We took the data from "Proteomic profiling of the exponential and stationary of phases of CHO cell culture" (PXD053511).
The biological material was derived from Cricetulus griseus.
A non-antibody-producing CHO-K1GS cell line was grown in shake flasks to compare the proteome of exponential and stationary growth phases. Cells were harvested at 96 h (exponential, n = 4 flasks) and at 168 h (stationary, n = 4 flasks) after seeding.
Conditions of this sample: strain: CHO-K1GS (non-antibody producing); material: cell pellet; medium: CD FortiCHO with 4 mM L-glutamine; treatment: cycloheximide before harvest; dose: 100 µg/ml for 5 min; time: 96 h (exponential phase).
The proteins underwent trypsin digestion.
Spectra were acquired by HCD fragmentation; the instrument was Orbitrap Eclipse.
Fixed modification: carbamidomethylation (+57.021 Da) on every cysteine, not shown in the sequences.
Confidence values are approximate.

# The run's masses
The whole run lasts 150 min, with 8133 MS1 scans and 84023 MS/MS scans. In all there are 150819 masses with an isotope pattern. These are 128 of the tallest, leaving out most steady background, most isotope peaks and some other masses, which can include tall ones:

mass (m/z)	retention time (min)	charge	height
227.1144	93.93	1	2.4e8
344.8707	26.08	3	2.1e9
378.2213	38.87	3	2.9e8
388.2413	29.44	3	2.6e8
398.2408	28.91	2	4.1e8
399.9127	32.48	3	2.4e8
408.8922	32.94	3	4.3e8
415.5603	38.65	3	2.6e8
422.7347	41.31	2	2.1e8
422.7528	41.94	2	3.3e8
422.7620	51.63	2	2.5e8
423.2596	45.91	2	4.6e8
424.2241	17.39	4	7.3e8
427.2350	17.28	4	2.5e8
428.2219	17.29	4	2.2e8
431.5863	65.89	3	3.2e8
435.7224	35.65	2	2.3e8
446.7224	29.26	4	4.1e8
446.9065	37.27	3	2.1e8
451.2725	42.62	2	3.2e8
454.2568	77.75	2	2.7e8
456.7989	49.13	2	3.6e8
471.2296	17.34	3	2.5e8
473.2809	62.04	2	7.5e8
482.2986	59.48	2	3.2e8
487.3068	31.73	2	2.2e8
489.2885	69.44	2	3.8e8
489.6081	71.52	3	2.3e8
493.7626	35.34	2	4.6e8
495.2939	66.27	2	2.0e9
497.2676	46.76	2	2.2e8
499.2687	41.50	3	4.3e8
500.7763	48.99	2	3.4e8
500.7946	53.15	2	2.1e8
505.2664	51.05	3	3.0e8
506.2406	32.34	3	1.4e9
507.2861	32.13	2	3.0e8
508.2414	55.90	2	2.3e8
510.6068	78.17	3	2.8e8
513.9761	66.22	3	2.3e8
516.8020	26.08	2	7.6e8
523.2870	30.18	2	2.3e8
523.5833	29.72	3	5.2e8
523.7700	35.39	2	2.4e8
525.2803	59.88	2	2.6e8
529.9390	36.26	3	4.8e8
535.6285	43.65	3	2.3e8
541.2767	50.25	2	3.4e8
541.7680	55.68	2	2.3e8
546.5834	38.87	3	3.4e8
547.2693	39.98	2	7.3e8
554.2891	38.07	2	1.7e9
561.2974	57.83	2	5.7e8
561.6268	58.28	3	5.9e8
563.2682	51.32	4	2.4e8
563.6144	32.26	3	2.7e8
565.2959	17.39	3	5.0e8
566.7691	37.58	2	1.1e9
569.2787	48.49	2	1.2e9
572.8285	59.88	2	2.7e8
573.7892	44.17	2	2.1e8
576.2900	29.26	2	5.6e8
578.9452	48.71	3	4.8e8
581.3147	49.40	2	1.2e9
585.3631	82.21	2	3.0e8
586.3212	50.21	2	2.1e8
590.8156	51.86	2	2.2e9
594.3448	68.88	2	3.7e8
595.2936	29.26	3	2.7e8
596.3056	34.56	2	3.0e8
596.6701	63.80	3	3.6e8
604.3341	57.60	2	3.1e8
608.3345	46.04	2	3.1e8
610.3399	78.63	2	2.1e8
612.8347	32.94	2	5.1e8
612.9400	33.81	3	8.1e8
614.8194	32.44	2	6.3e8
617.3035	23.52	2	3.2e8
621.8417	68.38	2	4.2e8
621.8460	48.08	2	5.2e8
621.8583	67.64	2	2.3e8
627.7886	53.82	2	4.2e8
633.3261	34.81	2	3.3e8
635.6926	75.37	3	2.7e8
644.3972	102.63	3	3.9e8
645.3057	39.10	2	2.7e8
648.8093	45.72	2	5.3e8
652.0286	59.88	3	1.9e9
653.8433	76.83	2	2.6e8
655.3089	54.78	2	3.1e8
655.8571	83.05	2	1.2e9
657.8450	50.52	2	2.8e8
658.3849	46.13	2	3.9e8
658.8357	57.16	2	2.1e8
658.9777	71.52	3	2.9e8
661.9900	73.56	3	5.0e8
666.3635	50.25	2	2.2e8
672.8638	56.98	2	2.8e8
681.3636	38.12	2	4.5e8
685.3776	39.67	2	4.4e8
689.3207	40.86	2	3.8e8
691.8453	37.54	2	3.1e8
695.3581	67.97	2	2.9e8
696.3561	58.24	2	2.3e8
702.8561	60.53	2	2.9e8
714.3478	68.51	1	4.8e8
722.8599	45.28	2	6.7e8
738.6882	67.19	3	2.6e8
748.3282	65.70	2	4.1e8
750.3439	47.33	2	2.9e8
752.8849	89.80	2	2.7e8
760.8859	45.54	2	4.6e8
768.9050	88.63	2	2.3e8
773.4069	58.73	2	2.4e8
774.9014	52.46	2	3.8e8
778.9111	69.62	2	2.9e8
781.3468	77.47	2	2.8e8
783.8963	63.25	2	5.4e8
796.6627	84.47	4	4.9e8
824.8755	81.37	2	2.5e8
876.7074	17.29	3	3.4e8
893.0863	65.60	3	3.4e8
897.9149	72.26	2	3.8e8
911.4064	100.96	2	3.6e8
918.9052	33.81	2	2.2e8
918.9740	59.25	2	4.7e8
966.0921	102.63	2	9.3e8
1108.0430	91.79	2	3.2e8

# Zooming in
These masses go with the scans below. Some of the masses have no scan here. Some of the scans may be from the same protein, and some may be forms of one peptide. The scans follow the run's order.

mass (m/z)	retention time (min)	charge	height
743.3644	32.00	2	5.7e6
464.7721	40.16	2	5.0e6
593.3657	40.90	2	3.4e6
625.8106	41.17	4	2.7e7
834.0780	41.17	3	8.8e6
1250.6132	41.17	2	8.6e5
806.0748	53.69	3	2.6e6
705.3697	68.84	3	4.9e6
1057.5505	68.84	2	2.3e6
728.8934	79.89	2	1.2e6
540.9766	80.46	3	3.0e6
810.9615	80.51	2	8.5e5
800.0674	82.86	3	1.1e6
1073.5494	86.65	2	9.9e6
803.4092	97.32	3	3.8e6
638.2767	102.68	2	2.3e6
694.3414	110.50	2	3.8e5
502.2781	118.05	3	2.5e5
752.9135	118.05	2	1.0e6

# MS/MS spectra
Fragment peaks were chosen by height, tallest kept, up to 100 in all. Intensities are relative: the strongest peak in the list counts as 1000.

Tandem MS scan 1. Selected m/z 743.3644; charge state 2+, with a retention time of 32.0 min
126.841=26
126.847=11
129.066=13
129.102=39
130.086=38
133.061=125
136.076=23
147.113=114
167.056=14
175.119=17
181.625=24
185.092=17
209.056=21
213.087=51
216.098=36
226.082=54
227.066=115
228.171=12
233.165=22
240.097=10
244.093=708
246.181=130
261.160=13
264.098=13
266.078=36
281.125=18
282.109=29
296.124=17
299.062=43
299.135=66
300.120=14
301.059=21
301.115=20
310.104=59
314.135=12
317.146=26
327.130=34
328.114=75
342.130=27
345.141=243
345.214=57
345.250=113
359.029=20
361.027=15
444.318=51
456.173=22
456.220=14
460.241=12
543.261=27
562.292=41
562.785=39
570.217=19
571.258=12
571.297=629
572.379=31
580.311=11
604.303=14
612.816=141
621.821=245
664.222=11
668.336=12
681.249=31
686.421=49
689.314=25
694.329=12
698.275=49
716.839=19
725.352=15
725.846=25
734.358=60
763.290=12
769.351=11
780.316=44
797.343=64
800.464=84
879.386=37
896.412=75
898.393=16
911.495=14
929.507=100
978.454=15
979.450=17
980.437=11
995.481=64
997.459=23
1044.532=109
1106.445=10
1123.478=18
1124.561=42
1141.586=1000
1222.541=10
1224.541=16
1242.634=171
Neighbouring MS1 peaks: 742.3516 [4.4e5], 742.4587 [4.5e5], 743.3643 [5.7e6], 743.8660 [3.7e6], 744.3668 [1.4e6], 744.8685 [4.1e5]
Top hit: DQTPDENNQVVVK 0.99
Annotation: 147.113 = y1 | 246.181 = y2 | 345.250 = y3 | 444.318 = y4 | 572.379 = y5 | 686.421 = y6 | 800.464 = y7 | 929.507 = y8 | 1044.532 = y9 | 1141.586 = y10 | 571.297 = y10(2+) | 1242.634 = y11 | 621.821 = y11(2+) | 244.093 = b2 | 345.141 = b3 | 129.102 = y1-H2O | 130.086 = y1-NH3 | 228.171 = y2-H2O | 911.495 = y8-H2O | 1124.561 = y10-NH3 | 562.292 = y10-H2O(2+) | 562.785 = y10-NH3(2+) | 612.816 = y11-H2O(2+) | 226.082 = b2-H2O | 227.066 = b2-NH3 | 327.130 = b3-H2O | 328.114 = b3-NH3 | 1222.541 = b11-H2O | 216.098 = a2 | 317.146 = a3 | 734.358 = prec-H2O(2+) | 185.092 = internal PD-CO | 213.087 = internal PD | 296.124 = internal TPD-H2O | 314.135 = internal TPD | 342.130 = internal PDE | 456.173 = internal PDEN | 456.220 = internal NNQV | 570.217 = internal PDENN | 698.275 = internal PDENNQ

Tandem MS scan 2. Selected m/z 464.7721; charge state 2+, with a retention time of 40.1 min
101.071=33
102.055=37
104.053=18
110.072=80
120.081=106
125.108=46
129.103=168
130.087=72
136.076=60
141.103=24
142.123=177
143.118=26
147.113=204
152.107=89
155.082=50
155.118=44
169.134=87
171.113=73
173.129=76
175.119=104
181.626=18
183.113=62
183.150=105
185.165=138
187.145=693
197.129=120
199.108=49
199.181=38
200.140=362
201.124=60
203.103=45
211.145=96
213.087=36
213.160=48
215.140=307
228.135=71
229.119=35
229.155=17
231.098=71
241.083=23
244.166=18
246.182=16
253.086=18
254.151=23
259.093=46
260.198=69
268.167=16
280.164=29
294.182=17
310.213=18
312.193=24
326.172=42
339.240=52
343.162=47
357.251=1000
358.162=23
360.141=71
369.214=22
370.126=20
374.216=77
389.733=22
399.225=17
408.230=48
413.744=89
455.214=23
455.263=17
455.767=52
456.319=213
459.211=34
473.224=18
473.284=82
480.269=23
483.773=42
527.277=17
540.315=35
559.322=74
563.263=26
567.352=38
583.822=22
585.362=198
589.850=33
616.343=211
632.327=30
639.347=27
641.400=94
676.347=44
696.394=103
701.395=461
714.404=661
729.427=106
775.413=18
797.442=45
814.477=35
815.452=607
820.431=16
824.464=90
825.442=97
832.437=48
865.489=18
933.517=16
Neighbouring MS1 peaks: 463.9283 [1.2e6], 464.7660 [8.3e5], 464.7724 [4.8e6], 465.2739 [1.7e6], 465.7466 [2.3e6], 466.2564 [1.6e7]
Top hit: LTEEVPLK 0.99
Annotation: 147.113 = y1 | 260.198 = y2 | 357.251 = y3 | 456.319 = y4 | 585.362 = y5 | 714.404 = y6 | 815.452 = y7 | 408.230 = y7(2+) | 215.140 = b2 | 473.224 = b4 | 129.103 = y1-H2O | 130.087 = y1-NH3 | 339.240 = y3-H2O | 567.352 = y5-H2O | 696.394 = y6-H2O | 797.442 = y7-H2O | 399.225 = y7-H2O(2+) | 197.129 = b2-H2O | 326.172 = b3-H2O | 455.214 = b4-H2O | 187.145 = a2 | 455.767 = prec-H2O(2+) | 183.150 = internal PL-CO | 201.124 = internal EV-CO | 203.103 = internal TE-CO | 211.145 = internal PL | 213.087 = internal TE-H2O | 229.119 = internal EV | 231.098 = internal TE | 241.083 = internal EE-H2O | 259.093 = internal EE | 310.213 = internal VPL | 358.162 = internal EEV | 360.141 = internal TEE | 459.211 = internal TEEV | 102.055 = E immonium

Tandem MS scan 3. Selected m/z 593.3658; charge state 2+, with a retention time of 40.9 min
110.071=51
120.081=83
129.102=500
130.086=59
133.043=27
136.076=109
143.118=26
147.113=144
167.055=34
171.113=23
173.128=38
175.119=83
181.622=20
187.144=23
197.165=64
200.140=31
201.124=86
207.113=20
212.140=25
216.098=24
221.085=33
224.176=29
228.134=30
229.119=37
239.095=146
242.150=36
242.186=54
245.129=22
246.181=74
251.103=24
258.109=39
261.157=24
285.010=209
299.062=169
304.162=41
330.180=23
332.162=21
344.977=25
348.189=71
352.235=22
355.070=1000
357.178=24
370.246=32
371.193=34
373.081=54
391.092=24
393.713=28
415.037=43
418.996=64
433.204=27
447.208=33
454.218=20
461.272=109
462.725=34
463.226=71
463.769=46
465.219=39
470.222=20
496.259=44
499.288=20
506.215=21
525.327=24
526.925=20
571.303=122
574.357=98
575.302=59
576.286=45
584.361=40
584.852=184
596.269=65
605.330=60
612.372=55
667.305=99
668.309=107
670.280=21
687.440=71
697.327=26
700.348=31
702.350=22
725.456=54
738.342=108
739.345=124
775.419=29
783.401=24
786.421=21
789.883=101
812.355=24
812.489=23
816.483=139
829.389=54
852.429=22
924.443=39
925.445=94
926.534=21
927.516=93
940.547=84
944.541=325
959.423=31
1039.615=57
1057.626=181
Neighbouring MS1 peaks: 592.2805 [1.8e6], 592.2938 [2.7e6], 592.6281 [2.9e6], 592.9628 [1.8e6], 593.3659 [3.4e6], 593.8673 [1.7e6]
Top hit: KIQEILSQVK 0.99
Annotation: 147.113 = y1 | 246.181 = y2 | 461.272 = y4 | 574.357 = y5 | 687.440 = y6 | 816.483 = y7 | 944.541 = y8 | 1057.626 = y9 | 242.186 = b2 | 370.246 = b3 | 499.288 = b4 | 612.372 = b5 | 725.456 = b6 | 812.489 = b7 | 940.547 = b8 | 1039.615 = b9 | 129.102 = y1-H2O | 130.086 = y1-NH3 | 926.534 = y8-H2O | 927.516 = y8-NH3 | 463.769 = y8-H2O(2+) | 224.176 = b2-H2O | 352.235 = b3-H2O | 584.361 = prec-H2O(2+) | 584.852 = prec-NH3(2+) | 371.193 = internal IQE

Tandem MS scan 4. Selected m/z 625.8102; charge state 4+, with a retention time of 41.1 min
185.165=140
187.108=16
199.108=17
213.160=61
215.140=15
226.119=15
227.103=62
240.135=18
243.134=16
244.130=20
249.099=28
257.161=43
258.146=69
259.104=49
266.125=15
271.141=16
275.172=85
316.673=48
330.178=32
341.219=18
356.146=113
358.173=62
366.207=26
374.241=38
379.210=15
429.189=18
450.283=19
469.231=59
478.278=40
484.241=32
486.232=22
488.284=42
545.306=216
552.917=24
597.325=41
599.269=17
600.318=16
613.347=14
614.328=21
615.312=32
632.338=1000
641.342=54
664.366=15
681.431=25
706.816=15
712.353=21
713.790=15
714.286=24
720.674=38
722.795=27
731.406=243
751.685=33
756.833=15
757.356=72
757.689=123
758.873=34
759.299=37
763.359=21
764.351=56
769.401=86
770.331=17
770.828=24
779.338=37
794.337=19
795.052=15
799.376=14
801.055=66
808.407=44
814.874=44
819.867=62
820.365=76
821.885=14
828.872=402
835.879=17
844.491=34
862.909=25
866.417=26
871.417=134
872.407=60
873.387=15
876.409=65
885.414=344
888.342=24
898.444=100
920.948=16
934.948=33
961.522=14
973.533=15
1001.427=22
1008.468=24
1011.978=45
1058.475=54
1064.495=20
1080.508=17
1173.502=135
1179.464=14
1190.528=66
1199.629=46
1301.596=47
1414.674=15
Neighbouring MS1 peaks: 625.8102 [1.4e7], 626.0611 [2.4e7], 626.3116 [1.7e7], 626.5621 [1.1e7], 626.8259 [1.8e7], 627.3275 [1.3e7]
Top hit: VLQHYQECDKPEELVSGNVQK 0.99
Annotation: 275.172 = y2 | 374.241 = y3 | 488.284 = y4 | 545.306 = y5 | 632.338 = y6 | 316.673 = y6(2+) | 731.406 = y7 | 366.207 = y7(2+) | 844.491 = y8 | 973.533 = y9 | 1199.629 = y11 | 600.318 = y11(2+) | 664.366 = y12(2+) | 866.417 = y15(2+) | 1011.978 = y17(2+) | 1080.508 = y18(2+) | 720.674 = y18(3+) | 763.359 = y19(3+) | 801.055 = y20(3+) | 213.160 = b2 | 341.219 = b3 | 478.278 = b4 | 641.342 = b5 | 769.401 = b6 | 898.444 = b7 | 1058.475 = b8 | 1173.502 = b9 | 1301.596 = b10 | 764.351 = b12(2+) | 828.872 = b13(2+) | 552.917 = b13(3+) | 885.414 = b14(2+) | 934.948 = b15(2+) | 257.161 = y2-H2O | 258.146 = y2-NH3 | 614.328 = y6-H2O | 615.312 = y6-NH3 | 819.867 = b13-H2O(2+) | 820.365 = b13-NH3(2+) | 876.409 = b14-H2O(2+) | 185.165 = a2 | 450.283 = a4 | 613.347 = a5 | 187.108 = internal VS | 199.108 = internal PE-CO | 215.140 = internal EL-CO | 227.103 = internal PE | 243.134 = internal EL | 244.130 = internal DK | 259.104 = internal SGN | 266.125 = internal QH | 271.141 = internal GNV | 356.146 = internal PEE | 358.173 = internal VSGN | 379.210 = internal LQH | 429.189 = internal QHY | 469.231 = internal PEEL | 484.241 = internal KPEE

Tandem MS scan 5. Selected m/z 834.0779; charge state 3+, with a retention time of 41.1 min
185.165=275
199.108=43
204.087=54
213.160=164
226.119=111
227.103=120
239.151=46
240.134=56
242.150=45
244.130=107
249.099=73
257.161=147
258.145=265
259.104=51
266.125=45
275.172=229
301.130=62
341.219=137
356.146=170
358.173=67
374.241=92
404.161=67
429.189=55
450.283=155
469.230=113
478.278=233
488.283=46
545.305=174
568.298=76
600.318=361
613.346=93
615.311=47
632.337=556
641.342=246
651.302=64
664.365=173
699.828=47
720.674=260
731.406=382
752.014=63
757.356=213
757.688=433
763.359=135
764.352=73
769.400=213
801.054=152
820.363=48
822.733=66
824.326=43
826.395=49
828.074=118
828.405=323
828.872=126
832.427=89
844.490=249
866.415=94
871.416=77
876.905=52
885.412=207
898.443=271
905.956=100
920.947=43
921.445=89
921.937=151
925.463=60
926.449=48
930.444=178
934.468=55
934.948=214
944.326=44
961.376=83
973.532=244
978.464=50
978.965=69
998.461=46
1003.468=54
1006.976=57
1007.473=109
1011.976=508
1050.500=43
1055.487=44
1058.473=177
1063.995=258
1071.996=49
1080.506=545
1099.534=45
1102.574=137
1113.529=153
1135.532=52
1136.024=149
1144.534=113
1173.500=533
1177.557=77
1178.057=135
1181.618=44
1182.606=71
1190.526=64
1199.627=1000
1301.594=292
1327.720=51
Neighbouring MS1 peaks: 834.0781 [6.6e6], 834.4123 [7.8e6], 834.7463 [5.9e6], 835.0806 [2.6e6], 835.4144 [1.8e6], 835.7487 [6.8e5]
Same neutral mass as scan 4, at another charge and at about the same time. Recurring here: scan 4's y11(2+), y12(2+), y15(2+), y17(2+), y18(2+), y18(3+), y19(3+) and y20(3+).
Top hit: VLQHYQECDKPEELVSGNVQK 0.99
Annotation: 275.172 = y2 | 374.241 = y3 | 488.283 = y4 | 545.305 = y5 | 632.337 = y6 | 731.406 = y7 | 844.490 = y8 | 973.532 = y9 | 1102.574 = y10 | 1199.627 = y11 | 600.318 = y11(2+) | 1327.720 = y12 | 664.365 = y12(2+) | 866.415 = y15(2+) | 930.444 = y16(2+) | 1011.976 = y17(2+) | 1080.506 = y18(2+) | 720.674 = y18(3+) | 1144.534 = y19(2+) | 763.359 = y19(3+) | 801.054 = y20(3+) | 213.160 = b2 | 341.219 = b3 | 478.278 = b4 | 641.342 = b5 | 769.400 = b6 | 898.443 = b7 | 1058.473 = b8 | 1173.500 = b9 | 1301.594 = b10 | 651.302 = b10(2+) | 699.828 = b11(2+) | 764.352 = b12(2+) | 828.872 = b13(2+) | 885.412 = b14(2+) | 934.948 = b15(2+) | 978.464 = b16(2+) | 1006.976 = b17(2+) | 1063.995 = b18(2+) | 1113.529 = b19(2+) | 1177.557 = b20(2+) | 257.161 = y2-H2O | 258.145 = y2-NH3 | 615.311 = y6-NH3 | 1181.618 = y11-H2O | 1182.606 = y11-NH3 | 921.445 = y16-H2O(2+) | 921.937 = y16-NH3(2+) | 1003.468 = y17-NH3(2+) | 1071.996 = y18-NH3(2+) | 1135.532 = y19-H2O(2+) | 1136.024 = y19-NH3(2+) | 820.363 = b13-NH3(2+) | 876.905 = b14-NH3(2+) | 998.461 = b17-NH3(2+) | 1055.487 = b18-NH3(2+) | 185.165 = a2 | 450.283 = a4 | 613.346 = a5 | 828.074 = prec-H2O(3+) | 828.405 = prec-NH3(3+) | 199.108 = internal PE-CO | 227.103 = internal PE | 242.150 = internal LQ | 244.130 = internal DK | 259.104 = internal SGN | 266.125 = internal QH | 301.130 = internal HY | 356.146 = internal PEE | 358.173 = internal VSGN | 404.161 = internal CDK | 429.189 = internal QHY | 469.230 = internal PEEL | 568.298 = internal PEELV | 978.965 = b16(2+) 13C | 1007.473 = b17(2+) 13C | 1178.057 = b20(2+) 13C

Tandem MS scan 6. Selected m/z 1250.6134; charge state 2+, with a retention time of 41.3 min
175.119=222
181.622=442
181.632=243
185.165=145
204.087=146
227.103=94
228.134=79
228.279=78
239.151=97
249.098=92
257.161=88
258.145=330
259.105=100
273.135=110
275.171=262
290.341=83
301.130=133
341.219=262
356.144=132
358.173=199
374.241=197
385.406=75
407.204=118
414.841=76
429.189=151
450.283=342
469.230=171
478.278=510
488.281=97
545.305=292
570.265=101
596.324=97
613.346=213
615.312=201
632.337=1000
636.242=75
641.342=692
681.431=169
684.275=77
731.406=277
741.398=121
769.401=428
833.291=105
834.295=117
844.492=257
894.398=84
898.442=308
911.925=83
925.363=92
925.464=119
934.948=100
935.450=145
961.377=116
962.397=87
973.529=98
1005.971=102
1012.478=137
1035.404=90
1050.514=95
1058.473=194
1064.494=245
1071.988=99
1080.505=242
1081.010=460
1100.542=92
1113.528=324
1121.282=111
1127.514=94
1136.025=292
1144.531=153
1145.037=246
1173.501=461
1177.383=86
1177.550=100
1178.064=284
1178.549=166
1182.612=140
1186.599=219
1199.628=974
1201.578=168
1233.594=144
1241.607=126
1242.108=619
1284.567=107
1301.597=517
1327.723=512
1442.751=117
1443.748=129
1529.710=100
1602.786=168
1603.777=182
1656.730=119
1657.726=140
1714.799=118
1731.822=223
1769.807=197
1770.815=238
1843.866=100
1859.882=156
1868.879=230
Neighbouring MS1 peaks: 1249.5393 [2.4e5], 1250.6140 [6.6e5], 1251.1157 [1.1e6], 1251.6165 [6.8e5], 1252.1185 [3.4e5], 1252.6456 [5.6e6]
The same neutral mass as scan 5, in a different charge state and at about the same time. Shared peaks include that scan's y6, y7, y8, y9, y11, y12, y18(2+) and y19(2+).
Top hit: VLQHYQECDKPEELVSGNVQK 0.99
Annotation: 275.171 = y2 | 374.241 = y3 | 488.281 = y4 | 545.305 = y5 | 632.337 = y6 | 731.406 = y7 | 844.492 = y8 | 973.529 = y9 | 1199.628 = y11 | 1327.723 = y12 | 1442.751 = y13 | 1602.786 = y14 | 1731.822 = y15 | 1859.882 = y16 | 1080.505 = y18(2+) | 1144.531 = y19(2+) | 341.219 = b3 | 478.278 = b4 | 641.342 = b5 | 769.401 = b6 | 898.442 = b7 | 1058.473 = b8 | 1173.501 = b9 | 1301.597 = b10 | 1656.730 = b13 | 1769.807 = b14 | 1868.879 = b15 | 934.948 = b15(2+) | 1113.528 = b19(2+) | 1177.550 = b20(2+) | 257.161 = y2-H2O | 258.145 = y2-NH3 | 615.312 = y6-NH3 | 1182.612 = y11-NH3 | 1714.799 = y15-NH3 | 1071.988 = y18-NH3(2+) | 1136.025 = y19-NH3(2+) | 1284.567 = b10-NH3 | 185.165 = a2 | 450.283 = a4 | 613.346 = a5 | 1241.607 = prec-H2O(2+) | 1242.108 = prec-NH3(2+) | 227.103 = internal PE | 228.134 = internal VQ | 259.105 = internal SGN | 273.135 = internal HY-CO | 301.130 = internal HY | 356.144 = internal PEE | 358.173 = internal VSGN | 429.189 = internal QHY | 469.230 = internal PEEL | 935.450 = b15(2+) 13C | 1081.010 = y18(2+) 13C | 1145.037 = y19(2+) 13C | 1443.748 = y13 13C | 1603.777 = y14 13C | 1657.726 = b13 13C | 1770.815 = b14 13C

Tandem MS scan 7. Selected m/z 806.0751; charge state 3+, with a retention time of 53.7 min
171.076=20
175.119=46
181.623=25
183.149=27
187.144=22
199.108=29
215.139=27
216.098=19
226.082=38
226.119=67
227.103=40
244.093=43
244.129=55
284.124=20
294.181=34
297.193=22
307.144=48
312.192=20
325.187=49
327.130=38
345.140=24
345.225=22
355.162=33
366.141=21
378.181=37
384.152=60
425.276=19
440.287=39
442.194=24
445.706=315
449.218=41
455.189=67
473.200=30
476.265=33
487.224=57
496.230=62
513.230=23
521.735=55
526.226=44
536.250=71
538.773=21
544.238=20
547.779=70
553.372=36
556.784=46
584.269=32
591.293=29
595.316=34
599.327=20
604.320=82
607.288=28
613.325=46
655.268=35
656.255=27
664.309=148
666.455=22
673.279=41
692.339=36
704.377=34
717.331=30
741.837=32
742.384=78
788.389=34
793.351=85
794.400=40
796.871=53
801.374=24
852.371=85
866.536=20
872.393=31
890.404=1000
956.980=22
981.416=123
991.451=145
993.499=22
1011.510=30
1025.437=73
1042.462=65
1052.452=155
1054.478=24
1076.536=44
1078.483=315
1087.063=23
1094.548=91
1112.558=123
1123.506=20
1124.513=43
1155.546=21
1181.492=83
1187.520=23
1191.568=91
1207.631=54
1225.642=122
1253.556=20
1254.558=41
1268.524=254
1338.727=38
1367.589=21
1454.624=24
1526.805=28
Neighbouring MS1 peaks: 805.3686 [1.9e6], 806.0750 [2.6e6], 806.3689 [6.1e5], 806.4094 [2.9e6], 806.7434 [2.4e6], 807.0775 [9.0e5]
Top hit: ENTGAAEKPITILSTPEGASAACK 0.99
Annotation: 307.144 = y2 | 378.181 = y3 | 449.218 = y4 | 536.250 = y5 | 607.288 = y6 | 664.309 = y7 | 793.351 = y8 | 890.404 = y9 | 445.706 = y9(2+) | 991.451 = y10 | 496.230 = y10(2+) | 1078.483 = y11 | 1191.568 = y12 | 1087.063 = y22(2+) | 244.093 = b2 | 345.140 = b3 | 473.200 = b5 | 544.238 = b6 | 673.279 = b7 | 801.374 = b8 | 1011.510 = b10 | 1112.558 = b11 | 556.784 = b11(2+) | 1225.642 = b12 | 613.325 = b12(2+) | 1338.727 = b13 | 1526.805 = b15 | 872.393 = y9-H2O | 487.224 = y10-H2O(2+) | 226.082 = b2-H2O | 327.130 = b3-H2O | 384.152 = b4-H2O | 455.189 = b5-H2O | 526.226 = b6-H2O | 655.268 = b7-H2O | 656.255 = b7-NH3 | 993.499 = b10-H2O | 1094.548 = b11-H2O | 547.779 = b11-H2O(2+) | 1207.631 = b12-H2O | 604.320 = b12-H2O(2+) | 704.377 = b14-H2O(2+) | 216.098 = a2 | 187.144 = internal IT-CO | 199.108 = internal TP | 215.139 = internal IT | 227.103 = internal PE | 284.124 = internal PEG | 294.181 = internal PIT-H2O | 312.192 = internal PIT | 355.162 = internal PEGA | 425.276 = internal PITI | 440.287 = internal KPIT | 442.194 = internal PEGAS | 513.230 = internal PEGASA

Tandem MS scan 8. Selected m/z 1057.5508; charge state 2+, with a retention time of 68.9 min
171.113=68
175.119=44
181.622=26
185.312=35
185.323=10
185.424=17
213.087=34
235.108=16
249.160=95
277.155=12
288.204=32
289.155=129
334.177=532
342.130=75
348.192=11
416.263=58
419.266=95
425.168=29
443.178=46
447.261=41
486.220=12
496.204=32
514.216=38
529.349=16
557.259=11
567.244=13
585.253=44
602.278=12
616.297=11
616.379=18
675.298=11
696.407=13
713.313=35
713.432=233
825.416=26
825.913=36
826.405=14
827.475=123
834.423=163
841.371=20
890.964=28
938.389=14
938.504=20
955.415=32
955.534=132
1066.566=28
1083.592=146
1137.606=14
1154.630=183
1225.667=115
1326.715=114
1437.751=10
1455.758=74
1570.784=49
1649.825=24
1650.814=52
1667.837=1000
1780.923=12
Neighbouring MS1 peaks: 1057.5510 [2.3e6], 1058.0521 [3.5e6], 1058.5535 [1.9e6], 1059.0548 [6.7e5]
Top hit: VAYIPDETAAQQNPSLQLR 0.99
Annotation: 175.119 = y1 | 288.204 = y2 | 416.263 = y3 | 529.349 = y4 | 616.379 = y5 | 713.432 = y6 | 827.475 = y7 | 955.534 = y8 | 1083.592 = y9 | 1154.630 = y10 | 1225.667 = y11 | 1326.715 = y12 | 1455.758 = y13 | 1570.784 = y14 | 1667.837 = y15 | 834.423 = y15(2+) | 1780.923 = y16 | 890.964 = y16(2+) | 171.113 = b2 | 334.177 = b3 | 447.261 = b4 | 696.407 = y6-NH3 | 938.504 = y8-NH3 | 1066.566 = y9-NH3 | 1137.606 = y10-NH3 | 1437.751 = y13-H2O | 1649.825 = y15-H2O | 1650.814 = y15-NH3 | 825.416 = y15-H2O(2+) | 825.913 = y15-NH3(2+) | 419.266 = a4 | 213.087 = internal PD | 235.108 = internal AY | 249.160 = internal YI-CO | 277.155 = internal YI | 342.130 = internal PDE | 348.192 = internal AYI | 443.178 = internal PDET | 514.216 = internal PDETA | 585.253 = internal PDETAA

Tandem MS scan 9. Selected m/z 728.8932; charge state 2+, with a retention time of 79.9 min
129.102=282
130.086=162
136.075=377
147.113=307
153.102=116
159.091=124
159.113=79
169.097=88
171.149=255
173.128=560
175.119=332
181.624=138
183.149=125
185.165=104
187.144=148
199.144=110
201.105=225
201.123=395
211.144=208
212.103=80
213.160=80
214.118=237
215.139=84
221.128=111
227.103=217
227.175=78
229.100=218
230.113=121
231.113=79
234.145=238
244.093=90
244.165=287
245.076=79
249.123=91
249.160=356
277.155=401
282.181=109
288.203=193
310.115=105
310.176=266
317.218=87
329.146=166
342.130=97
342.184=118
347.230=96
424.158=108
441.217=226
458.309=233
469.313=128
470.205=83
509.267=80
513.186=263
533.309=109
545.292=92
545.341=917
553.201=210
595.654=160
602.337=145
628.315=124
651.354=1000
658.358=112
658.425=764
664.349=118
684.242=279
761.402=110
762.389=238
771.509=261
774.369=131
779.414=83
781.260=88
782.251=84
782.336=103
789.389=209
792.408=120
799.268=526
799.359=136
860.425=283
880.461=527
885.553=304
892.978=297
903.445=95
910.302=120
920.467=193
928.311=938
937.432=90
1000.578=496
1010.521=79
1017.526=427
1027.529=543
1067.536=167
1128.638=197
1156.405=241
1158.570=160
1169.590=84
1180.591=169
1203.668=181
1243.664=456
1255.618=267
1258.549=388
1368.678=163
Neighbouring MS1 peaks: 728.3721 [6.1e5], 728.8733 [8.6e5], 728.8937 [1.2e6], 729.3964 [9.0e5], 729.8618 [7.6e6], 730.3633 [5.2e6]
Top hit: VNDQDNLISGILR 0.99
Annotation: 175.119 = y1 | 288.203 = y2 | 458.309 = y4 | 545.341 = y5 | 658.425 = y6 | 771.509 = y7 | 885.553 = y8 | 1000.578 = y9 | 1128.638 = y10 | 1243.664 = y11 | 214.118 = b2 | 329.146 = b3 | 799.359 = b7 | 1169.590 = b11 | 782.336 = b7-NH3
Further peaks fit a co-eluting peptide: IYYPDFIVSDPK (2+, m/z 728.87): 147.113 = y1 | 244.165 = y2 | 277.155 = b2 | 545.292 = y5 | 920.467 = y8 | 1017.526 = y9 | 1180.591 = y10

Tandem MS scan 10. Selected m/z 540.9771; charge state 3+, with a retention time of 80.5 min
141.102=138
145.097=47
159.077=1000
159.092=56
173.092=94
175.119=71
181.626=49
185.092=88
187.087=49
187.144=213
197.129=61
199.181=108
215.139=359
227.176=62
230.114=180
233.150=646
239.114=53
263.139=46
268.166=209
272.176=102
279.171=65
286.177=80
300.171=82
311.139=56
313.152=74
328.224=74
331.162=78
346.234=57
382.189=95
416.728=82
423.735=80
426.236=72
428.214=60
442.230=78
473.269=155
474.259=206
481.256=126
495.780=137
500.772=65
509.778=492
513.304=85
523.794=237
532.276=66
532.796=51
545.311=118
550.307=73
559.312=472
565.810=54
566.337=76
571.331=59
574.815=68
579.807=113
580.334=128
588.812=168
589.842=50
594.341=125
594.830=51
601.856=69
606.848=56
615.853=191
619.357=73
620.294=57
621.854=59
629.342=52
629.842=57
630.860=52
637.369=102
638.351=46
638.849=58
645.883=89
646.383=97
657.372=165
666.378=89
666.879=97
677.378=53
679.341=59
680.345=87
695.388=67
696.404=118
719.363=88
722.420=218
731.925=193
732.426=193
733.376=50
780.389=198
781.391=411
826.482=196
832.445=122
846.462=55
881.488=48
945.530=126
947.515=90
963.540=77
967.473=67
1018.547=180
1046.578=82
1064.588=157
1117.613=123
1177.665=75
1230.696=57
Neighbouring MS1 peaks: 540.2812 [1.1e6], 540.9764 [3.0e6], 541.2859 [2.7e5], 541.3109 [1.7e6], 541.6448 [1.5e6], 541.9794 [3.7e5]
Top hit: SAATLITHPFHVITL 0.99
Annotation: 233.150 = y2 | 346.234 = y3 | 826.482 = y7 | 963.540 = y8 | 1064.588 = y9 | 532.796 = y9(2+) | 1177.665 = y10 | 645.883 = y11(2+) | 696.404 = y12(2+) | 731.925 = y13(2+) | 159.077 = b2 | 230.114 = b3 | 331.162 = b4 | 588.812 = b11(2+) | 638.351 = b12(2+) | 215.139 = y2-H2O | 328.224 = y3-H2O | 945.530 = y8-H2O | 473.269 = y8-H2O(2+) | 1046.578 = y9-H2O | 523.794 = y9-H2O(2+) | 580.334 = y10-H2O(2+) | 313.152 = b4-H2O | 426.236 = b5-H2O | 579.807 = b11-H2O(2+) | 629.342 = b12-H2O(2+) | 268.166 = internal ATL-H2O | 286.177 = internal ATL | 382.189 = internal HPF | 481.256 = internal PFHV | 594.341 = internal PFHVI | 695.388 = internal PFHVIT | 629.842 = b12-H2O(2+) 13C | 638.849 = b12(2+) 13C | 646.383 = y11(2+) 13C | 732.426 = y13(2+) 13C

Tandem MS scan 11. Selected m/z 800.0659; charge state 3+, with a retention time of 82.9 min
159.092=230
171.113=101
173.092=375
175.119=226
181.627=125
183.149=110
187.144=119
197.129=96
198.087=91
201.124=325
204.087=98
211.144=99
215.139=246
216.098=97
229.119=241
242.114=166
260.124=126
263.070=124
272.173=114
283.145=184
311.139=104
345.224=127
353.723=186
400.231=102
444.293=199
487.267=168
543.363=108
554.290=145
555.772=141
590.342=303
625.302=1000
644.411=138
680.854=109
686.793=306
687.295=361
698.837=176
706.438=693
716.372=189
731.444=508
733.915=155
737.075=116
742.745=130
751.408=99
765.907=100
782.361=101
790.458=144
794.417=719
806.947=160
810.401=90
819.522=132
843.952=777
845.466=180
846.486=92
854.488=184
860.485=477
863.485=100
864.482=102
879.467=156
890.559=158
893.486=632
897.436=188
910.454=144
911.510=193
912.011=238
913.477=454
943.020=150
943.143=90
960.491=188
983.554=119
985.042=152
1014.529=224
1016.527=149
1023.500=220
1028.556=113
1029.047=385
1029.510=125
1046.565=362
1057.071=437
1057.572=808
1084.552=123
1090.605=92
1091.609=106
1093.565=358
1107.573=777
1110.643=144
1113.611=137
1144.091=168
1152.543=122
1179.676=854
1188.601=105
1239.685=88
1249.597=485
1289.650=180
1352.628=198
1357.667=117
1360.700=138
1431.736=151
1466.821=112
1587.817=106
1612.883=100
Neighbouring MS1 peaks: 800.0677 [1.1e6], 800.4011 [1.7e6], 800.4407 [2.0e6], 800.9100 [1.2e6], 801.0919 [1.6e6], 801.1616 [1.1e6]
Top hit: DLLGPVHCSTGSQWESTVVGLR 0.90
Annotation: 175.119 = y1 | 345.224 = y3 | 444.293 = y4 | 543.363 = y5 | 644.411 = y6 | 731.444 = y7 | 860.485 = y8 | 1046.565 = y9 | 229.119 = b2 | 1352.628 = b13 | 1028.556 = y9-H2O | 201.124 = a2 | 159.092 = W immonium
Further peaks fit a co-eluting peptide: TTGIVM(+15.99)DSGDGVTHTVPIYEGYALPHAILR (4+, m/z 800.66): 260.124 = b3 | 706.438 = y6 | 819.522 = y7 | 890.559 = y8 | 1110.643 = y10 | 1239.685 = y11 | 1612.883 = y14

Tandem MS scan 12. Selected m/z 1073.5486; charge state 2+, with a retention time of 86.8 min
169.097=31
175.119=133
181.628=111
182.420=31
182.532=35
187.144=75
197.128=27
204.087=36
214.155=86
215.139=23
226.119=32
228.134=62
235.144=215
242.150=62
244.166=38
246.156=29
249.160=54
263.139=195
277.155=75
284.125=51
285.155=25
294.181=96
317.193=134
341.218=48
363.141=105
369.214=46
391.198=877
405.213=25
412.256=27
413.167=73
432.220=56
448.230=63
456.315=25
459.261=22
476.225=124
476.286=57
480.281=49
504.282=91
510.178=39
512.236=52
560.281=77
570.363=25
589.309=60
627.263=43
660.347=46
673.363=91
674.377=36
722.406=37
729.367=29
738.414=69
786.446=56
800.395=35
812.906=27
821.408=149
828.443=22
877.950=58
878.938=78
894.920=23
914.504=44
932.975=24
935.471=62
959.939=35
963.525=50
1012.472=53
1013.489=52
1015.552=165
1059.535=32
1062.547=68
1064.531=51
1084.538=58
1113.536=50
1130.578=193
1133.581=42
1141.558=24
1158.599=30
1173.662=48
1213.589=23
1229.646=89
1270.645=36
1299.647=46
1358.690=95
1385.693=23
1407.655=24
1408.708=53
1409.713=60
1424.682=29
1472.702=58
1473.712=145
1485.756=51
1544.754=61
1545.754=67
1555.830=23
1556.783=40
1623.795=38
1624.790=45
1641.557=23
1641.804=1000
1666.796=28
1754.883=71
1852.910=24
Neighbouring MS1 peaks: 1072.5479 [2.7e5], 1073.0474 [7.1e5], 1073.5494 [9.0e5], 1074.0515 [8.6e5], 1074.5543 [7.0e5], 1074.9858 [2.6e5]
Top hit: YVQLPADEVDTQLLQDAAR picked at isotope +1 0.90
Annotation: 175.119 = y1 | 246.156 = y2 | 317.193 = y3 | 432.220 = y4 | 560.281 = y5 | 673.363 = y6 | 786.446 = y7 | 914.504 = y8 | 1015.552 = y9 | 1130.578 = y10 | 1229.646 = y11 | 1358.690 = y12 | 1473.712 = y13 | 1544.754 = y14 | 1641.804 = y15 | 821.408 = y15(2+) | 1754.883 = y16 | 877.950 = y16(2+) | 263.139 = b2 | 391.198 = b3 | 504.282 = b4 | 1623.795 = y15-H2O | 1624.790 = y15-NH3 | 932.975 = y17-H2O(2+) | 235.144 = a2 | 476.286 = a4 | 1064.531 = prec-NH3(2+) | 169.097 = internal PA | 214.155 = internal QL-CO | 228.134 = internal VQ | 242.150 = internal QL | 284.125 = internal PAD | 341.218 = internal VQL | 413.167 = internal PADE | 512.236 = internal PADEV | 627.263 = internal PADEVD | 1545.754 = y14 13C

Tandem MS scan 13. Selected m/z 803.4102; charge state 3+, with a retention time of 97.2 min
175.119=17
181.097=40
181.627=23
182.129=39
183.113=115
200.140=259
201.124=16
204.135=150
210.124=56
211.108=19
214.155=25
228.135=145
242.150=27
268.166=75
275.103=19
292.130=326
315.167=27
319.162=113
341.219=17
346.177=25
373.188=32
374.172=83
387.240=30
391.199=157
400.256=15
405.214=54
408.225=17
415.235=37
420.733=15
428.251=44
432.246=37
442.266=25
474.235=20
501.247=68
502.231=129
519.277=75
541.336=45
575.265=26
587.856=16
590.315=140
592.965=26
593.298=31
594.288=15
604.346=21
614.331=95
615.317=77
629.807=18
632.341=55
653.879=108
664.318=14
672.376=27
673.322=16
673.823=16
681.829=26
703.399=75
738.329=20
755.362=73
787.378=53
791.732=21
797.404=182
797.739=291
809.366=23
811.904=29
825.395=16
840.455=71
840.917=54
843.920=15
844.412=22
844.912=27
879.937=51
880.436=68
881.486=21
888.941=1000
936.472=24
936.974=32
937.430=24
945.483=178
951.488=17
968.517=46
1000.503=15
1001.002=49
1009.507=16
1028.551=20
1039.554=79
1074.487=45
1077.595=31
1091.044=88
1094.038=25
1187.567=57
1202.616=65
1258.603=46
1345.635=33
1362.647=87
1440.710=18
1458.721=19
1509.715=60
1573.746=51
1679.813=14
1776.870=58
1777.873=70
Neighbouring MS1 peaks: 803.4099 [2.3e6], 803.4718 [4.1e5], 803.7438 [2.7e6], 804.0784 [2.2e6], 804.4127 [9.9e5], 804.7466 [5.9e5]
Top hit: QVYQLPGLFCYAQHIASIDGK 0.99
Annotation: 204.135 = y2 | 319.162 = y3 | 432.246 = y4 | 519.277 = y5 | 590.315 = y6 | 703.399 = y7 | 840.455 = y8 | 420.733 = y8(2+) | 968.517 = y9 | 1039.554 = y10 | 1202.616 = y11 | 1362.647 = y12 | 681.829 = y12(2+) | 1509.715 = y13 | 755.362 = y13(2+) | 811.904 = y14(2+) | 1679.813 = y15 | 1776.870 = y16 | 888.941 = y16(2+) | 1009.507 = y18(2+) | 1091.044 = y19(2+) | 228.135 = b2 | 391.199 = b3 | 632.341 = b5 | 1440.710 = b12 | 951.488 = y9-NH3 | 593.298 = y11-NH3(2+) | 879.937 = y16-H2O(2+) | 880.436 = y16-NH3(2+) | 1000.503 = y18-H2O(2+) | 1001.002 = y18-NH3(2+) | 210.124 = b2-H2O | 211.108 = b2-NH3 | 373.188 = b3-H2O | 374.172 = b3-NH3 | 501.247 = b4-H2O | 502.231 = b4-NH3 | 614.331 = b5-H2O | 615.317 = b5-NH3 | 881.486 = b8-H2O | 1028.551 = b9-H2O | 844.412 = b14-H2O(2+) | 936.472 = b16-H2O(2+) | 1094.038 = b19-H2O(2+) | 200.140 = a2 | 604.346 = a5 | 797.404 = prec-H2O(3+) | 797.739 = prec-NH3(3+) | 183.113 = internal SI-H2O | 201.124 = internal SI | 214.155 = internal QL-CO | 242.150 = internal QL | 268.166 = internal LPG | 292.130 = internal YQ | 405.214 = internal YQL | 415.235 = internal PGLF | 575.265 = internal PGLFC | 738.329 = internal PGLFCY | 844.912 = b14-H2O(2+) 13C | 936.974 = b16-H2O(2+) 13C | 1777.873 = y16 13C

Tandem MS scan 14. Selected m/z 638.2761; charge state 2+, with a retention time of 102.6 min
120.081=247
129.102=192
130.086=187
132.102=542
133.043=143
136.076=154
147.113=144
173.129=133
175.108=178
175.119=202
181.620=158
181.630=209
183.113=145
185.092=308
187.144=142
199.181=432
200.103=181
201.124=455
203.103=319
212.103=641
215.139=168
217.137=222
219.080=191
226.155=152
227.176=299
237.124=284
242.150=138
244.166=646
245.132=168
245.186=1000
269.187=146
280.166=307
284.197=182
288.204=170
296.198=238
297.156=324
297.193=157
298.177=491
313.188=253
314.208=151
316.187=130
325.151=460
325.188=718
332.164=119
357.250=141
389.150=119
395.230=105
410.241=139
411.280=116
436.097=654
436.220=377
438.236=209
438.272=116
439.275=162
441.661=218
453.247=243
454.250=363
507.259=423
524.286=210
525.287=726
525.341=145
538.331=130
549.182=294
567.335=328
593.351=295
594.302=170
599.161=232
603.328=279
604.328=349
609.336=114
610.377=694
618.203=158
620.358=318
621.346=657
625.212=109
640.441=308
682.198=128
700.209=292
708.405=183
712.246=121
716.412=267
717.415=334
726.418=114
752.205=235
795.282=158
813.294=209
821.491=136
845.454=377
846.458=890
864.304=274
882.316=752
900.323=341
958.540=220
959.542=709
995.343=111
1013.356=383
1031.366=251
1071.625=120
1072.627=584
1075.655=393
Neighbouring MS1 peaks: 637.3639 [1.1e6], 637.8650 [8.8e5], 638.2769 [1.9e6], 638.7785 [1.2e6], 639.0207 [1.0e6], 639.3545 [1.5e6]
Top hit: TYCCDLSMLI 0.99
Annotation: 132.102 = y1 | 245.186 = y2 | 700.209 = b5 | 813.294 = b6 | 900.323 = b7 | 1031.366 = b8 | 227.176 = y2-H2O | 682.198 = b5-H2O | 795.282 = b6-H2O | 882.316 = b7-H2O | 1013.356 = b8-H2O | 237.124 = a2 | 133.043 = C(cam) immonium | 136.076 = Y immonium
Further peaks fit a co-eluting peptide: TTLLELWELR (2+, m/z 637.36): 175.119 = y1 | 203.103 = b2 | 288.204 = y2 | 316.187 = b3 | 603.328 = y4 | 716.412 = y5 | 845.454 = y6 | 958.540 = y7 | 1071.625 = y8

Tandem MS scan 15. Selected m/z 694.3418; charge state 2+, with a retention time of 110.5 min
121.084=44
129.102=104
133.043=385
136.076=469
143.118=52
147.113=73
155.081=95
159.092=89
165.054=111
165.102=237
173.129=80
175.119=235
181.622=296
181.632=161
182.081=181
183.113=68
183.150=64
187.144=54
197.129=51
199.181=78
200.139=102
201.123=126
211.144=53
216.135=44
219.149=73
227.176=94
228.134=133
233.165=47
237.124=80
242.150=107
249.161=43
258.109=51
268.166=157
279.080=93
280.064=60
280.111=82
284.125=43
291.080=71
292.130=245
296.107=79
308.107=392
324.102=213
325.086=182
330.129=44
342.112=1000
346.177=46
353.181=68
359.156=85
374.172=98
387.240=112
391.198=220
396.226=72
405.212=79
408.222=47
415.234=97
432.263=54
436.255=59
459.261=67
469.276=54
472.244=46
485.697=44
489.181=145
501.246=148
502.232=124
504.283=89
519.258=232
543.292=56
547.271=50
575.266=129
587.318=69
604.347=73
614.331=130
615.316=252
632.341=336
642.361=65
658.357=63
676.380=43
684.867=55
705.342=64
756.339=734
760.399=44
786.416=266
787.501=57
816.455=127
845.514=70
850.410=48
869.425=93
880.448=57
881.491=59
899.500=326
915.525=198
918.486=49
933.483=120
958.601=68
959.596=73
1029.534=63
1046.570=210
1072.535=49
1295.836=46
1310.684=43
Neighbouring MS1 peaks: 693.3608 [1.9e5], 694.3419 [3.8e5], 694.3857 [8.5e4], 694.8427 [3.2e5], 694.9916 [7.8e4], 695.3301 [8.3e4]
Against scan 13, this peptide measures about 1020.54 Da lighter. Shared peaks include that scan's b2, b3 and b5. Moved by the same mass: that scan's y11 to 182.081 (y1 here), y12 to 342.112 (y2 here), y13 to 489.181 (y3 here), y16 to 756.339 (y6 here).
Top hit: QVYQLPGLFCY 0.99
Annotation: 182.081 = y1 | 342.112 = y2 | 489.181 = y3 | 756.339 = y6 | 869.425 = y7 | 228.134 = b2 | 391.198 = b3 | 519.258 = b4 | 632.341 = b5 | 786.416 = b7 | 899.500 = b8 | 1046.570 = b9 | 324.102 = y2-H2O | 374.172 = b3-NH3 | 501.246 = b4-H2O | 502.232 = b4-NH3 | 614.331 = b5-H2O | 615.316 = b5-NH3 | 881.491 = b8-H2O | 1029.534 = b9-NH3 | 200.139 = a2 | 604.347 = a5 | 155.081 = internal PG | 183.150 = internal LP-CO | 211.144 = internal LP | 242.150 = internal QL | 268.166 = internal LPG | 280.111 = internal FC-CO | 292.130 = internal YQ | 308.107 = internal FC | 396.226 = internal QLPG | 405.212 = internal YQL | 415.234 = internal PGLF | 504.283 = internal VYQL | 575.266 = internal PGLFC | 133.043 = C(cam) immonium | 136.076 = Y immonium

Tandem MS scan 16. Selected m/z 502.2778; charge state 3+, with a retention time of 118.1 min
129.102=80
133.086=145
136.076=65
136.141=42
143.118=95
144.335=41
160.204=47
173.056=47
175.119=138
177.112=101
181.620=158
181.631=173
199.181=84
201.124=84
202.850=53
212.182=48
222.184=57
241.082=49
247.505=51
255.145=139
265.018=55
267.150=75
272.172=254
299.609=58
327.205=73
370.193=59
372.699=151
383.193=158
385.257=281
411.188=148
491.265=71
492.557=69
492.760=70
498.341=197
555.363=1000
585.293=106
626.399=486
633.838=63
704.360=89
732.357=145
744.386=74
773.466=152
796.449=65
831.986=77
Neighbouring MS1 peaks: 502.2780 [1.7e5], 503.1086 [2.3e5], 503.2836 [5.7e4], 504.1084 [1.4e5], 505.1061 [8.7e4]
Top hit: EEGIVGFFAGLIPR 0.99
Annotation: 175.119 = y1 | 272.172 = y2 | 385.257 = y3 | 498.341 = y4 | 555.363 = y5 | 626.399 = y6 | 773.466 = y7 | 585.293 = b6 | 732.357 = b7 | 255.145 = y2-NH3 | 241.082 = b2-H2O | 411.188 = b4-H2O | 704.360 = a7 | 327.205 = internal GIVG

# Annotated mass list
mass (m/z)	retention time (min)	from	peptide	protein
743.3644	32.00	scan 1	DQTPDENNQVVVK	Igf2bp3
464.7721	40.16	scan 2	LTEEVPLK	Igf2bp3
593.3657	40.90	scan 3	KIQEILSQVK	Igf2bp3
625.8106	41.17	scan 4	VLQHYQECDKPEELVSGNVQK	Mtch2
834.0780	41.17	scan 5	VLQHYQECDKPEELVSGNVQK	Mtch2
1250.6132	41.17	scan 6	VLQHYQECDKPEELVSGNVQK	Mtch2
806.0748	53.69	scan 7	ENTGAAEKPITILSTPEGASAACK	Igf2bp3
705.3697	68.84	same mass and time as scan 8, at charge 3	VAYIPDETAAQQNPSLQLR	Igf2bp3
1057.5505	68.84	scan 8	VAYIPDETAAQQNPSLQLR	Igf2bp3
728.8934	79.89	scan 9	VNDQDNLISGILR	Tbc1d15
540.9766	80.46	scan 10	SAATLITHPFHVITL	Mtch2
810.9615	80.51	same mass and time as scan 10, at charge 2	SAATLITHPFHVITL	Mtch2
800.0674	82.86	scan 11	DLLGPVHCSTGSQWESTVVGLR	Protein HIRA (A0A8C2QL53)
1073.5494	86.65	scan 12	YVQLPADEVDTQLLQDAAR picked at isotope +1	U6 snRNA-associated Sm-like protein LSm2 (A0A061IM03)
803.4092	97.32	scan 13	QVYQLPGLFCYAQHIASIDGK	Mtch2
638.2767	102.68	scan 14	TYCCDLSMLI	Mtch2
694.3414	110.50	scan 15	QVYQLPGLFCY	Mtch2
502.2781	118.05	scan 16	EEGIVGFFAGLIPR	Mtch2
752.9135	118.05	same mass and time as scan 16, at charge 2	EEGIVGFFAGLIPR	Mtch2

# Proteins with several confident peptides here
- Scans 1, 2, 3, 7 and 8: 5 peptides of Insulin-like growth factor 2 mRNA binding protein 3 (Igf2bp3, A0A8C2M2G3). These scans cover residues 151-169, 235-258, 273-280, 526-538 and 552-561 of its 579 residues.
- Scans 4, 5, 6, 10, 13, 14, 15 and 16: 6 peptides of Mitochondrial carrier homolog 2 (Mtch2, A0A8C2N3N0). These scans cover residues 47-67, 91-111, 132-146, 172-185 and 294-303 of its 303 residues.